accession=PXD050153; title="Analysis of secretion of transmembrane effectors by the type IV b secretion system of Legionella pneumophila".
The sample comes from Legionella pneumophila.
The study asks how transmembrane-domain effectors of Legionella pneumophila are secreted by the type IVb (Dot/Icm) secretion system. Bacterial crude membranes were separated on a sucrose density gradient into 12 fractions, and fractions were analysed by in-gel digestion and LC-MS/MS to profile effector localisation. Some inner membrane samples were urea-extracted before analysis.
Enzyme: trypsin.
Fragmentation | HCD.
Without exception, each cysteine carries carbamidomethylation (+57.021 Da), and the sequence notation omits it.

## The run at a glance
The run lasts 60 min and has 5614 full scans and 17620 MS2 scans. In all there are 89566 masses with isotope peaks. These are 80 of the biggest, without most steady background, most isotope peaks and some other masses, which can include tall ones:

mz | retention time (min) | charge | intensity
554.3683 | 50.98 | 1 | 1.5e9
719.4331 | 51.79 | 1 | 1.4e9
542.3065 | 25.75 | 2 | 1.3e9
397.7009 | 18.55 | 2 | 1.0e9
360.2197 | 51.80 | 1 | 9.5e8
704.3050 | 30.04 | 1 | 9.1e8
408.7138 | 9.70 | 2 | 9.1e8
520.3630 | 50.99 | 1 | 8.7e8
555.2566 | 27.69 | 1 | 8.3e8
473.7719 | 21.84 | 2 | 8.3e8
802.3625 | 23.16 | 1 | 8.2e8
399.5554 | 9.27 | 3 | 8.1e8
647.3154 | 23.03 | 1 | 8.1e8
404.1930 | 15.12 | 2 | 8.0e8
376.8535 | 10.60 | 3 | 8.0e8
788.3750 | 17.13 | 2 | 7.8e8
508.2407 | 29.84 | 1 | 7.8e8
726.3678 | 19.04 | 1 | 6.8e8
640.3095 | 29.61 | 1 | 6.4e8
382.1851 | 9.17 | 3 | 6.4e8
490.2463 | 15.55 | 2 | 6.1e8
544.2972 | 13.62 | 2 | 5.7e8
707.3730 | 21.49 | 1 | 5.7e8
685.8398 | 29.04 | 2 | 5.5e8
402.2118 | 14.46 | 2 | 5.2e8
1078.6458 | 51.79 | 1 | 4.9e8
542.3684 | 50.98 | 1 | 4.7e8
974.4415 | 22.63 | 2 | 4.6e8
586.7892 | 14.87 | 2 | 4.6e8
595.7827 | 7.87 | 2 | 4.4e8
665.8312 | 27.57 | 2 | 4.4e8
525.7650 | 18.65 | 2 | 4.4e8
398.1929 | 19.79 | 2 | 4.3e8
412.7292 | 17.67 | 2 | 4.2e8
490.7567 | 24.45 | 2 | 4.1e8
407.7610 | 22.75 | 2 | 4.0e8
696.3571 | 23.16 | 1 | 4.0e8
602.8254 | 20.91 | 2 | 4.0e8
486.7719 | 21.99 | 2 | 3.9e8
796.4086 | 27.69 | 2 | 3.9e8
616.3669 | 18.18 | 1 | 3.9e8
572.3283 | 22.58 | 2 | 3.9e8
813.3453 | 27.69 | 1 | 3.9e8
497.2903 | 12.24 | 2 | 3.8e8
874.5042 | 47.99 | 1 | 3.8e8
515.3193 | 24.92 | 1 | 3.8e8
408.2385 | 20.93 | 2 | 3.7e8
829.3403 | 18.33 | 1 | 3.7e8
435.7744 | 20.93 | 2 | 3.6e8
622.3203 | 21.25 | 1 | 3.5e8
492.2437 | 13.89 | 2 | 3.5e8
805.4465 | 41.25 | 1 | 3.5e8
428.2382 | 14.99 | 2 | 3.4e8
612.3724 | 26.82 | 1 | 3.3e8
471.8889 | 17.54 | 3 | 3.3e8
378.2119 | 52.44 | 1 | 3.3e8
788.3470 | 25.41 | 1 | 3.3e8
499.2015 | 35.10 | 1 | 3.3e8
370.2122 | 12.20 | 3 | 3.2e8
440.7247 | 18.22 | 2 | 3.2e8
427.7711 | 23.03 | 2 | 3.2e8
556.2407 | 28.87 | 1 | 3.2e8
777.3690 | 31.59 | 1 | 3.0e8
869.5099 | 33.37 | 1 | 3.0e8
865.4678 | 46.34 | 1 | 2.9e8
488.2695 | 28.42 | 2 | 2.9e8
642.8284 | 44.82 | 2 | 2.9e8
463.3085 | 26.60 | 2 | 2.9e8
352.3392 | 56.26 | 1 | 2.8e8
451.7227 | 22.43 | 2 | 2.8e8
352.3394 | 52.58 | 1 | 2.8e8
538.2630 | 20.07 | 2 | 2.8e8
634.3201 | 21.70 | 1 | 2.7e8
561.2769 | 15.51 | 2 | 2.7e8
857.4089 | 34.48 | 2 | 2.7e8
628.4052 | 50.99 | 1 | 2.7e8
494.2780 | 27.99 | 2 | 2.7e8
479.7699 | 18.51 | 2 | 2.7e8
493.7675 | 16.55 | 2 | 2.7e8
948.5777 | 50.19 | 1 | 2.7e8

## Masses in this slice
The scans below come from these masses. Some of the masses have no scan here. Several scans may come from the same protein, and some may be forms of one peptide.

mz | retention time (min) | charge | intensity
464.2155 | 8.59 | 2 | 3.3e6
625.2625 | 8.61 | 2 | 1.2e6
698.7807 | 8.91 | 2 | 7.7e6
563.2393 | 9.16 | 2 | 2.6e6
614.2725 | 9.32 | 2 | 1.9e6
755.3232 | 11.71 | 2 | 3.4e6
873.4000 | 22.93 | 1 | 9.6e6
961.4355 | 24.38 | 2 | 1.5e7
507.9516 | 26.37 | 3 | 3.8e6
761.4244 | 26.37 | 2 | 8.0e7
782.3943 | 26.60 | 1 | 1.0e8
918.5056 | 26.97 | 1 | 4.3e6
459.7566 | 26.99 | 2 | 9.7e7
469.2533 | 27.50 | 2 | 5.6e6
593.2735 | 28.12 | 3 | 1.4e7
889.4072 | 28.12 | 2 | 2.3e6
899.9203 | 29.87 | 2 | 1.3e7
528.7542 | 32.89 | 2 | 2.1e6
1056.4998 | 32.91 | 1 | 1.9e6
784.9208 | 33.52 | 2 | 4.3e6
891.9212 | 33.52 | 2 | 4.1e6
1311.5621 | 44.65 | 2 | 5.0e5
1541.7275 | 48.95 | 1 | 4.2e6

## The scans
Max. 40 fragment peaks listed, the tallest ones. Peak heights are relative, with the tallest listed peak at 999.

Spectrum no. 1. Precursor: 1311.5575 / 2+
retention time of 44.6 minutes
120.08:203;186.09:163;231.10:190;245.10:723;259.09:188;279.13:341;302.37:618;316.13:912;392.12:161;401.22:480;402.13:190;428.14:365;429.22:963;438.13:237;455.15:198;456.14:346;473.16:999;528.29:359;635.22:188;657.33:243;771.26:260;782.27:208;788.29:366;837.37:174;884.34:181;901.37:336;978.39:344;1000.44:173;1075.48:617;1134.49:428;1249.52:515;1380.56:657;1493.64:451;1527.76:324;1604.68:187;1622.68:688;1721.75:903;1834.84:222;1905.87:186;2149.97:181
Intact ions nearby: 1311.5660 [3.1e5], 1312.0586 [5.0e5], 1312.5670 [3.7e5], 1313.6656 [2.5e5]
Best match: DGDNAPM(+15.99)AIVELMDRPVSSDDTEE
Probability correct: 0.99
From: Large ribosomal subunit protein bL17 (rplQ, Q5ZYL7)
Ions assigned: internal NA (186.09); internal TE (231.10); internal PM(+15.99) (245.10); y2-18 (259.09); internal APM(+15.99) (316.13); b4 (402.13); internal PM(+15.99)AI (429.22); b5-18 (455.15); b5-17 (456.14); b5 (473.16); internal PM(+15.99)AIV (528.29); internal PM(+15.99)AIVE (657.33); b8-17 (771.26); y7 (782.27); b8 (788.29); b9-64 (837.37); b9-17 (884.34); b9 (901.37); y9 (978.39); b10 (1000.44); y19^2 (1075.48); y10 (1134.49); y11 (1249.52); y12 (1380.56); y13 (1493.64); y14-18 (1604.68); y14 (1622.68); y15 (1721.75); y16 (1834.84); y17 (1905.87); y19 (2149.97)

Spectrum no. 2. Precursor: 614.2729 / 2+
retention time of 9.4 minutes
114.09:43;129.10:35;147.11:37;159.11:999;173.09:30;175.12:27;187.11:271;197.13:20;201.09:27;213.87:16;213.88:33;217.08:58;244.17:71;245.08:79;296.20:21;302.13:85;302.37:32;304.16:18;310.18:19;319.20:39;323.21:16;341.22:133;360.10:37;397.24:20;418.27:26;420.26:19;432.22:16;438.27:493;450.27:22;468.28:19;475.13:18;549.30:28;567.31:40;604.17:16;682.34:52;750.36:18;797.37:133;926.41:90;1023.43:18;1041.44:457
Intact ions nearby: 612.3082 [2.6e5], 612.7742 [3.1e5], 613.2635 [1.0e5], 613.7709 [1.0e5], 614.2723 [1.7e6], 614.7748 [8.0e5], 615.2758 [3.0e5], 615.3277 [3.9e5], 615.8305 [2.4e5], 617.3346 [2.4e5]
Best match: SVDEDDEPPPK
Probability correct: 0.99
From: ClpXP protease specificity-enhancing factor (sspB, A0A130R4S4)
Ions assigned: y1-18 (129.10); y1 (147.11); a2 (159.11); b2 (187.11); internal DE-28 (217.08); y2 (244.17); internal DE (245.08); b3 (302.13); y3-18 (323.21); y3 (341.22); internal DED (360.10); y4-18 (420.26); y4 (438.27); internal DEDD (475.13); y5-18 (549.30); y5 (567.31); y6 (682.34); y7 (797.37); y8 (926.41); y9-18 (1023.43); y9 (1041.44)

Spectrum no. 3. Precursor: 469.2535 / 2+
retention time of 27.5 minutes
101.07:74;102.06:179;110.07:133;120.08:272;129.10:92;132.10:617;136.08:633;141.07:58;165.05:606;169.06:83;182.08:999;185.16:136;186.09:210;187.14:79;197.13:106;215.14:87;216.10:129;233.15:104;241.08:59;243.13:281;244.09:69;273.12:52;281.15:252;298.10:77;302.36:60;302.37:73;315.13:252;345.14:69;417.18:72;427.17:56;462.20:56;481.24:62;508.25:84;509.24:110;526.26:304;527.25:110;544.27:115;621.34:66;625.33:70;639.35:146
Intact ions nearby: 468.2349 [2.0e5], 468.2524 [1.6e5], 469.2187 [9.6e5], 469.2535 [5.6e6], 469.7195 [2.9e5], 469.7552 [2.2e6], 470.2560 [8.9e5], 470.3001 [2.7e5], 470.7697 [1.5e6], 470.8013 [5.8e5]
Best match: IGTGNTIVY
Probability correct: 0.80
Competing matches: another sequence or form (confidence 0.20)
From: NADH-quinone oxidoreductase subunit N (nuoN, A0AAN5T016), if the peptide is right
Ions assigned: immonium Y (136.08); y1 (182.08); internal GTG (216.10); internal TGN (273.12); y2 (281.15); b6-18 (526.26); b6-17 (527.25); b6 (544.27); b7-18 (639.35)

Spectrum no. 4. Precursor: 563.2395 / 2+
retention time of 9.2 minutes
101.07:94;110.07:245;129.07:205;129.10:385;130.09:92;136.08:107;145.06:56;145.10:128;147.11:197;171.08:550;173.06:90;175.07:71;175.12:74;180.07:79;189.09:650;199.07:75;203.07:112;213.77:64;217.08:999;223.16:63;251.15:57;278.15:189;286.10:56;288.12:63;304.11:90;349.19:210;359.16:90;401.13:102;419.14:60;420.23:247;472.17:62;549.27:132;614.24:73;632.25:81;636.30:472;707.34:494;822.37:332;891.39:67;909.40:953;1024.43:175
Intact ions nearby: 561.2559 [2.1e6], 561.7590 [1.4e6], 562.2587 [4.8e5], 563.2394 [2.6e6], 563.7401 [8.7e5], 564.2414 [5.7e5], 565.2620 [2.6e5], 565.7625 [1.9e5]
Best match: TDSDASEAAMK
Probability correct: 0.99
From: NADH-quinone oxidoreductase subunit N (nuoN, A0AAN5T016)
Ions assigned: y1-18 (129.10); y1-17 (130.09); y1 (147.11); internal DS-28 (175.07); a2 (189.09); b2-18 (199.07); internal DS (203.07); b2 (217.08); y2 (278.15); b3-18 (286.10); internal ASE (288.12); b3 (304.11); y3 (349.19); internal ASEA (359.16); b4-18 (401.13); b4 (419.14); y4 (420.23); b5-18 (472.17); y5 (549.27); y6 (636.30); y7 (707.34); y8 (822.37); y9-18 (891.39); y9 (909.40); y10 (1024.43)

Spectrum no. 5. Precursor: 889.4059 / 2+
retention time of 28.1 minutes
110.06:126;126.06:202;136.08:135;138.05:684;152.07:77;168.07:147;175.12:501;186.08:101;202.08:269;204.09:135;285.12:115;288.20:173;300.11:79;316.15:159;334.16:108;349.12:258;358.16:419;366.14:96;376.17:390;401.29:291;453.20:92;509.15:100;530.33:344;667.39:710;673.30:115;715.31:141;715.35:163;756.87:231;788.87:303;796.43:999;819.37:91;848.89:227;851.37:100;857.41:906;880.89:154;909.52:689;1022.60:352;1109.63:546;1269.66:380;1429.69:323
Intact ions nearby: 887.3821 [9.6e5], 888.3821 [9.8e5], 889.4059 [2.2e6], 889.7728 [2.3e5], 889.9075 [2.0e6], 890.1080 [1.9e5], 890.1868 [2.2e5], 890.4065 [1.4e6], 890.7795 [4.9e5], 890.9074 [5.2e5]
Best match: SNM(+15.99)CCSLIEHELIR
Probability correct: 0.99
From: Large ribosomal subunit protein bL17 (rplQ, Q5ZYL7)
Ions assigned: y1 (175.12); b2 (202.08); b3-64 (285.12); y2 (288.20); b3 (349.12); y3 (401.29); b4 (509.15); y4 (530.33); y5 (667.39); y11^2 (715.35); y12-64^2 (756.87); y12^2 (788.87); y6 (796.43); precursor-64^2 (857.41); precursor-17^2 (880.89); y7 (909.52); y8 (1022.60); y9 (1109.63); y10 (1269.66); y11 (1429.69)

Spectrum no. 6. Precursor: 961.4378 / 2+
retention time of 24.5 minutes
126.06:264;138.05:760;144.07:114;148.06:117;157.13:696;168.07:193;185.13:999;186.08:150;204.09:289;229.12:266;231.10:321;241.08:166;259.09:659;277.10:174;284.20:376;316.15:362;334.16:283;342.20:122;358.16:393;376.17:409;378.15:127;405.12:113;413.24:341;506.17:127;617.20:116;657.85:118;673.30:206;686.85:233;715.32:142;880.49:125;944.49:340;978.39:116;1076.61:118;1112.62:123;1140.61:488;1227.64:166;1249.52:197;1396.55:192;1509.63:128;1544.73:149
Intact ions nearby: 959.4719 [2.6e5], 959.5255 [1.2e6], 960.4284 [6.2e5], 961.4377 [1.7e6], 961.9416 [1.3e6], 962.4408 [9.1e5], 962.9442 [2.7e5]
Best match: AIVELM(+15.99)DRPVSSDDTEE
Probability correct: 0.99
From: Large ribosomal subunit protein bL17 (rplQ, Q5ZYL7)
Ions assigned: y1 (148.06); a2 (157.13); b2 (185.13); internal VE (229.12); internal TE (231.10); y2-18 (259.09); y2 (277.10); b3 (284.20); internal IVE (342.20); y3 (378.15); internal SSDD (405.12); b4 (413.24); b8-64 (880.49); b8 (944.49); y9 (978.39); b10-64 (1076.61); b10 (1140.61); b11 (1227.64); y11 (1249.52); y12 (1396.55); y13 (1509.63); b14 (1544.73)

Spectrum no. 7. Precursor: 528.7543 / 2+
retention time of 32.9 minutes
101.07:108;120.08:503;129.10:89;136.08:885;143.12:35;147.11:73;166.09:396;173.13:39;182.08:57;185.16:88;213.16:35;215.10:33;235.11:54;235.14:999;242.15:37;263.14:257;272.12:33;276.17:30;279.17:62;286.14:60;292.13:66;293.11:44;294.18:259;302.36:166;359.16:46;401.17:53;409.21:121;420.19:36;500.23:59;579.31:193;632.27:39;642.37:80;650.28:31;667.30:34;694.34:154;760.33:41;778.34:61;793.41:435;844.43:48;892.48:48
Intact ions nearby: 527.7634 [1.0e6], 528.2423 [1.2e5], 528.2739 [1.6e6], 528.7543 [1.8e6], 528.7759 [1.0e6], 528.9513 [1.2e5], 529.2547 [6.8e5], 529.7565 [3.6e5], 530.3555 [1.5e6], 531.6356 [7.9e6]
Best match: FSGQTEQIF
Probability correct: 0.99
From: ClpXP protease specificity-enhancing factor (sspB, A0A130R4S4)
Ions assigned: immonium Q (101.07); immonium F (120.08); y1 (166.09); b2 (235.11); y2 (279.17); b3 (292.13); internal QTE (359.16); b4 (420.19); b6-18 (632.27); b6 (650.28); b7-18 (760.33); b7 (778.34)

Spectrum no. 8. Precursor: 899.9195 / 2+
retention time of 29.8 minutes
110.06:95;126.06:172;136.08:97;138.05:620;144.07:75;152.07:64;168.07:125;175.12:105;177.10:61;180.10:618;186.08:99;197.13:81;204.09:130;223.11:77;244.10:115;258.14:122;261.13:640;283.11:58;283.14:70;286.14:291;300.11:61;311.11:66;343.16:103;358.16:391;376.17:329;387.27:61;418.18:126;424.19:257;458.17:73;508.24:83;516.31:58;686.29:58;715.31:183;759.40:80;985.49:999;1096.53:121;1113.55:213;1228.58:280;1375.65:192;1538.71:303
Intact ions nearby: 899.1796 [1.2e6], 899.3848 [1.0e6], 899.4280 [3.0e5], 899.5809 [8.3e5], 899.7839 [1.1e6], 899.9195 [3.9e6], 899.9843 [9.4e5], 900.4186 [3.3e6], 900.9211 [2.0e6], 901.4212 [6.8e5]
Best match: IM(+15.99)YFDQPENEEIVR
Probability correct: 0.99
From: NADH-quinone oxidoreductase subunit N (nuoN, A0AAN5T016)
Ions assigned: immonium Y (136.08); y1 (175.12); b2-64 (197.13); b2 (261.13); internal M(+15.99)Y-28 (283.11); internal M(+15.99)Y (311.11); y3 (387.27); b3 (424.19); internal M(+15.99)YF (458.17); y4 (516.31); b5 (686.29); y6 (759.40); y8 (985.49); y9-17 (1096.53); y9 (1113.55); y10 (1228.58); y11 (1375.65); y12 (1538.71)

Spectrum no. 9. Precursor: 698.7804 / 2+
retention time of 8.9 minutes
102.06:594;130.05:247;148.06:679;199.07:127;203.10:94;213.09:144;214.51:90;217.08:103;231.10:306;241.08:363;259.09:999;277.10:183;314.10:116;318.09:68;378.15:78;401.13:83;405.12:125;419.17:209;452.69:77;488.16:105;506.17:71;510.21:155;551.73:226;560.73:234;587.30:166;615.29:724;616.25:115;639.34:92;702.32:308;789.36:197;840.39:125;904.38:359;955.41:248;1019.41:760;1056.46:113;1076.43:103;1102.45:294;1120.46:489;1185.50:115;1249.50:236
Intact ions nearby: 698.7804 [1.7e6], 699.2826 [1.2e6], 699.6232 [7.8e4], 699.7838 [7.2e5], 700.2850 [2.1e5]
Against scan 6, the neutral mass is about 525.31 Da lighter. The peaks in common include scan 6's y1, y2 and y3. Moved by the same mass: scan 6's b8 to 419.17 (b3 here), b10 to 615.29 (b5 here), b11 to 702.32 (b6 here), b14 to 1019.41 (b9 here).
Best match: M(+15.99)DRPVSSDDTEE
Probability correct: 0.98
From: Large ribosomal subunit protein bL17 (rplQ, Q5ZYL7)
Ions assigned: immonium E (102.06); y1-18 (130.05); y1 (148.06); b2-64 (199.07); internal TE-28 (203.10); internal TE-18 (213.09); internal DT (217.08); internal TE (231.10); y2-18 (259.09); y2 (277.10); internal SDD (318.09); y3 (378.15); internal SSDD (405.12); b3 (419.17); b8^2 (452.69); b9^2 (510.21); b10-18^2 (551.73); b10^2 (560.73); a5 (587.30); b5 (615.29); b11-18^2 (616.25); b6 (702.32); b7 (789.36); b8-64 (840.39); b8 (904.38); b9-64 (955.41); b9 (1019.41); b10-64 (1056.46); b10-18 (1102.45); b10 (1120.46); b11-64 (1185.50); b11 (1249.50)

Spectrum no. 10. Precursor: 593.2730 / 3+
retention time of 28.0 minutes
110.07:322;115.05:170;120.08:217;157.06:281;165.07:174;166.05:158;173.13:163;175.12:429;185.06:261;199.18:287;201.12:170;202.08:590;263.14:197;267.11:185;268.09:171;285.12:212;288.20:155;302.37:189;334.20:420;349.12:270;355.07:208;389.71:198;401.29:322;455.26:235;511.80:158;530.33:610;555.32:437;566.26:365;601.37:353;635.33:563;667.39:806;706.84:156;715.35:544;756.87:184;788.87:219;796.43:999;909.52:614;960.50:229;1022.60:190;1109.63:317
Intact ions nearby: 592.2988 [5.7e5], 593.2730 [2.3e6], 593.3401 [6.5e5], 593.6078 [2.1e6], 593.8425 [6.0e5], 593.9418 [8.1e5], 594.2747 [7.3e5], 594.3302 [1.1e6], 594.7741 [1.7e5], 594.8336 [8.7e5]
Same neutral mass as scan 5, at another charge and at about the same time. Recurring here: that scan's y4, y5, y6, y7, y8, y9, y11^2 and y12^2.
Best match: SNM(+15.99)CCSLIEHELIR
Probability correct: 0.99
From: Large ribosomal subunit protein bL17 (rplQ, Q5ZYL7)
Ions assigned: immonium H (110.07); internal SL-28 (173.13); y1 (175.12); b2-17 (185.06); internal SL (201.12); b2 (202.08); internal EH (267.11); b3-64 (285.12); y2 (288.20); y5^2 (334.20); b3 (349.12); y6-18^2 (389.71); y3 (401.29); y7^2 (455.26); y8^2 (511.80); y4 (530.33); y9^2 (555.32); y10^2 (635.33); y5 (667.39); y11-17^2 (706.84); y11^2 (715.35); y12-64^2 (756.87); y12^2 (788.87); y6 (796.43); y7 (909.52); y8 (1022.60); y9 (1109.63)

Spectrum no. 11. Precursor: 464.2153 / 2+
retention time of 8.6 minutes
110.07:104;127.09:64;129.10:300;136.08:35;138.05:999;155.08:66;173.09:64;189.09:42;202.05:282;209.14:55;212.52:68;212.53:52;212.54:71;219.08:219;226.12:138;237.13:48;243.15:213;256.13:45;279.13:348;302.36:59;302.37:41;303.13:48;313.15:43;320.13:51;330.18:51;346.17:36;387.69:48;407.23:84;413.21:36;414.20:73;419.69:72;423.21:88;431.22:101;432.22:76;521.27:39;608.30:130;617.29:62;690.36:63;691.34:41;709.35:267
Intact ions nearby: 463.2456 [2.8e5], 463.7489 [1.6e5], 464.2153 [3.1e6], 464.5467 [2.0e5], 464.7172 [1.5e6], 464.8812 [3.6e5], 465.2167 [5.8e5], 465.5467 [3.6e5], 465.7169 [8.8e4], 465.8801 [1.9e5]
Best match: AM(+15.99)TSNKPY
Probability correct: 0.99
From: ClpXP protease specificity-enhancing factor (sspB, A0A130R4S4)
Ions assigned: immonium Y (136.08); b2-64 (155.08); b2 (219.08); b3-64 (256.13); y2 (279.13); internal TSN (303.13); b3 (320.13); internal SNK (330.18); y6-18^2 (346.17); y3 (407.23); y7-18^2 (419.69); internal TSNK (431.22); precursor-64^2 (432.22); y4 (521.27); y5 (608.30); y6-18 (691.34); y6 (709.35)

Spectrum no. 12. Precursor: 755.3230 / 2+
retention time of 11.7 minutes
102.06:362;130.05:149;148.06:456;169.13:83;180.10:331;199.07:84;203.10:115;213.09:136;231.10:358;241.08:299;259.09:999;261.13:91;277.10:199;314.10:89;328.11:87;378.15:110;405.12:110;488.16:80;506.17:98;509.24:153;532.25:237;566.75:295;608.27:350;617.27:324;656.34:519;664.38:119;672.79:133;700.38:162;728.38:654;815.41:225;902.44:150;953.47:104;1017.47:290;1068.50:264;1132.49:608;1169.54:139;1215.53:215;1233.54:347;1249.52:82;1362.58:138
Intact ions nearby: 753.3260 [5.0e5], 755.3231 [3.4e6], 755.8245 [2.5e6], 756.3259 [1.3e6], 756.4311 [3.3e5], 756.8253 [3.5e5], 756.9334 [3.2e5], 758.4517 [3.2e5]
Relative to scan 9, this peptide measures about 113.09 Da heavier. Shared peaks include scan 9's y1, y2 and y3. Shifted by that mass: that scan's b3 to 532.25 (b4 here), b5 to 728.38 (b6 here), b6 to 815.41 (b7 here), b7 to 902.44 (b8 here), b8 to 1017.47 (b9 here).
Best match: LM(+15.99)DRPVSSDDTEE
Probability correct: 0.99
From: Large ribosomal subunit protein bL17 (rplQ, Q5ZYL7)
Ions assigned: immonium E (102.06); y1-18 (130.05); y1 (148.06); internal TE-28 (203.10); internal TE-18 (213.09); internal TE (231.10); y2-18 (259.09); b2 (261.13); y2 (277.10); y3 (378.15); internal SSDD (405.12); b9^2 (509.24); b4 (532.25); b10^2 (566.75); b11-18^2 (608.27); b11^2 (617.27); b6-64 (664.38); b12-18^2 (672.79); a6 (700.38); b6 (728.38); b7 (815.41); b8 (902.44); b9-64 (953.47); b9 (1017.47); b10-64 (1068.50); b10 (1132.49); b11-64 (1169.54); b11-18 (1215.53); b11 (1233.54); y11 (1249.52); b12 (1362.58)

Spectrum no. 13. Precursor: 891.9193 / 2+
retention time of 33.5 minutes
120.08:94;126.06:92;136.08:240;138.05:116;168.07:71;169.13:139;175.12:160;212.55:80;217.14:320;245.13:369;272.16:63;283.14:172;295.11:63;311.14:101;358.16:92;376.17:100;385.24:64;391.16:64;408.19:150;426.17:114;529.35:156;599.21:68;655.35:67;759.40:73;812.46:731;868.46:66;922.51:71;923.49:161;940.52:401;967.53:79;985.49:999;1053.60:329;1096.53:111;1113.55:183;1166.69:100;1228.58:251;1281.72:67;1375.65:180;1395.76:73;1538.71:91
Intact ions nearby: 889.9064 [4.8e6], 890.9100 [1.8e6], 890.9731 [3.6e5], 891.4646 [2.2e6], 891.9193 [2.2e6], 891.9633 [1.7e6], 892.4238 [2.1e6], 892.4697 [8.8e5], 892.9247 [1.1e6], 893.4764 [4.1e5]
Compared with scan 8, the neutral mass is about 16.00 Da lighter. Recurring here: scan 8's y1, y6, y8, y9, y10, y11 and y12. Moved by the same mass: scan 8's b2 to 245.13, b3 to 408.19.
Best match: IMYFDQPENEEIVR
Probability correct: 0.99
From: NADH-quinone oxidoreductase subunit N (nuoN, A0AAN5T016)
Ions assigned: immonium F (120.08); immonium Y (136.08); y1 (175.12); a2 (217.14); b2 (245.13); internal YF-28 (283.14); internal MY (295.11); internal YF (311.14); internal FDQ (391.16); b3 (408.19); internal YFD (426.17); y6 (759.40); y8 (985.49); y9-17 (1096.53); y9 (1113.55); y10 (1228.58); y11 (1375.65); y12 (1538.71)

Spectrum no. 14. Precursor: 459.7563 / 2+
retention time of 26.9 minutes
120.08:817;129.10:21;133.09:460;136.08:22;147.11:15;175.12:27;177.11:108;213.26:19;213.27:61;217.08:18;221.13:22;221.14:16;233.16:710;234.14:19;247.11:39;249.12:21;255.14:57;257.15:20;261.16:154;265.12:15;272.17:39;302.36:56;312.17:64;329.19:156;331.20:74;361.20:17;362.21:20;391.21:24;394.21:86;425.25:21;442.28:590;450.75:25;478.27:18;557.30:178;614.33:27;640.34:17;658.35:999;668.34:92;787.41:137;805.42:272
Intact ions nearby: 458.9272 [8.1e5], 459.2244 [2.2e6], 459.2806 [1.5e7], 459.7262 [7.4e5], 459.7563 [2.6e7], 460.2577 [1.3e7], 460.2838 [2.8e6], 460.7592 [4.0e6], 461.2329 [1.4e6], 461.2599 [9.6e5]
Best match: LFTDLGPR
Probability correct: 0.99
From: Large ribosomal subunit protein bL17 (rplQ, Q5ZYL7)
Ions assigned: immonium F (120.08); y1 (175.12); internal TD (217.08); internal FT-28 (221.13); a2 (233.16); internal FT (249.12); y2-17 (255.14); b2 (261.16); y2 (272.17); y3-17 (312.17); y3 (329.19); b3 (362.21); y7-18^2 (394.21); y4-17 (425.25); y4 (442.28); precursor-18^2 (450.75); y5 (557.30); y6-18 (640.34); y6 (658.35); y7-18 (787.41); y7 (805.42)

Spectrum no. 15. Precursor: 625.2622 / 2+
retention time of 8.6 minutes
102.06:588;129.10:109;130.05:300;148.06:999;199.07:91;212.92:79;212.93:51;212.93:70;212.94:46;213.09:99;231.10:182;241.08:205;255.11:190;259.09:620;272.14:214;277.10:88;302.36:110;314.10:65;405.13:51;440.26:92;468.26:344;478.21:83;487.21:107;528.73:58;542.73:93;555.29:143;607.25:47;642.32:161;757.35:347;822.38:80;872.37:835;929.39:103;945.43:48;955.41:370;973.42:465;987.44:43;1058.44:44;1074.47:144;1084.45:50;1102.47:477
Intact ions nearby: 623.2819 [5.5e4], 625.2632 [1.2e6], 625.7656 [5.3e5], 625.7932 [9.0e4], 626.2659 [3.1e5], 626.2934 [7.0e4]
Compared with scan 9, this peptide measures about 147.04 Da lighter. Shared peaks include that scan's y1 and y2. Moved by the same mass: scan 9's b3 to 272.14 (b2 here), b5 to 468.26 (b4 here), b6 to 555.29 (b5 here), b7 to 642.32 (b6 here), b8 to 757.35 (b7 here).
Best match: DRPVSSDDTEE
Probability correct: 0.99
From: Large ribosomal subunit protein bL17 (rplQ, Q5ZYL7)
Ions assigned: immonium E (102.06); y1-18 (130.05); y1 (148.06); internal TE-18 (213.09); internal TE (231.10); b2-17 (255.11); y2-18 (259.09); b2 (272.14); y2 (277.10); internal SSDD (405.13); a4 (440.26); b4 (468.26); b9-18^2 (478.21); b9^2 (487.21); b10-18^2 (542.73); b5 (555.29); b6 (642.32); b7 (757.35); b8 (872.37); a9 (945.43); b9-18 (955.41); b9 (973.42); a10 (1074.47); b10-18 (1084.45); b10 (1102.47)

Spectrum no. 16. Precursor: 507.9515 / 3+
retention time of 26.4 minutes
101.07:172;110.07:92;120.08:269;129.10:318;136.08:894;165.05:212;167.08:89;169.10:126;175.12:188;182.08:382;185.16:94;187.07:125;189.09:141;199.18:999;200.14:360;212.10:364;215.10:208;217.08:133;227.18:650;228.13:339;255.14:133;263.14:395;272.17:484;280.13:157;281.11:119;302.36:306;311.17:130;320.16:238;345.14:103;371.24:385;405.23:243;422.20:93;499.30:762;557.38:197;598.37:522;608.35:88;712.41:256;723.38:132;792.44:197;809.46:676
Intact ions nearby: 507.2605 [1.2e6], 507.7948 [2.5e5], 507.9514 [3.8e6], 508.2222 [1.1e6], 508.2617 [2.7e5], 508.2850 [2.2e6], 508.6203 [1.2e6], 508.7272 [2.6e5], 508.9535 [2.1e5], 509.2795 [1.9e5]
Best match: ILVDASNPNVQVPR
Probability correct: 0.99
From: ClpXP protease specificity-enhancing factor (sspB, A0A130R4S4)
Ions assigned: immonium Q (101.07); y1 (175.12); internal DA (187.07); a2 (199.18); internal VQ-28 (200.14); internal NP (212.10); internal VD (215.10); b2 (227.18); internal VQ (228.13); y2-17 (255.14); y2 (272.17); internal PNV (311.17); y3 (371.24); y7^2 (405.23); y4 (499.30); y5 (598.37); y6 (712.41); y7 (809.46)

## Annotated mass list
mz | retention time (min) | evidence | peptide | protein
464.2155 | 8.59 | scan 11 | AM(+15.99)TSNKPY | sspB
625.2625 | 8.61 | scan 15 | DRPVSSDDTEE | rplQ
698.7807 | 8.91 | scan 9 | M(+15.99)DRPVSSDDTEE | rplQ
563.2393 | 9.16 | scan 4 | TDSDASEAAMK | nuoN
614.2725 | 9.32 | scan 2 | SVDEDDEPPPK | sspB
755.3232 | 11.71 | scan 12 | LM(+15.99)DRPVSSDDTEE | rplQ
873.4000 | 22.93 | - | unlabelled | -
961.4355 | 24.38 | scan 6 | AIVELM(+15.99)DRPVSSDDTEE | rplQ
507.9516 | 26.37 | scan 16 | ILVDASNPNVQVPR | sspB
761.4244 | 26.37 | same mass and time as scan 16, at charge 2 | ILVDASNPNVQVPR | sspB
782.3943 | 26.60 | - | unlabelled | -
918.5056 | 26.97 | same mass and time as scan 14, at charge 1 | LFTDLGPR | rplQ
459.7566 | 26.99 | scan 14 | LFTDLGPR | rplQ
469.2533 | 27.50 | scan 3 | IGTGNTIVY (uncertain) | nuoN, if the peptide is right
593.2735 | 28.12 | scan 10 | SNM(+15.99)CCSLIEHELIR | rplQ
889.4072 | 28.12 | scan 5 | SNM(+15.99)CCSLIEHELIR | rplQ
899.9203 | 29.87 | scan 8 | IM(+15.99)YFDQPENEEIVR | nuoN
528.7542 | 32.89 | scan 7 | FSGQTEQIF | sspB
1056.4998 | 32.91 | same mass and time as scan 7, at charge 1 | FSGQTEQIF | sspB
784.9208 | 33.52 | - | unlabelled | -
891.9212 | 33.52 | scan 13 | IMYFDQPENEEIVR | nuoN
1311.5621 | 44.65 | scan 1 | DGDNAPM(+15.99)AIVELMDRPVSSDDTEE | rplQ
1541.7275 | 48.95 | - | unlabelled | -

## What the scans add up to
- Scans 1, 5, 6, 9, 10, 12, 14 and 15: 7 peptides of Large ribosomal subunit protein bL17 (rplQ, Q5ZYL7). These scans cover residues 22-35, 79-86 and 104-127 of its 127 residues.
- Scans 2, 7, 11 and 16: 4 peptides of ClpXP protease specificity-enhancing factor (sspB, A0A130R4S4). These scans cover residues 2-9, 27-40, 73-81 and 102-112 of its 131 residues.
- Scans 4, 8 and 13: 2 peptides of NADH-quinone oxidoreductase subunit N (nuoN, A0AAN5T016). These scans cover residues 161-171 and 441-454 of its 490 residues. Scan 3 may belong here too.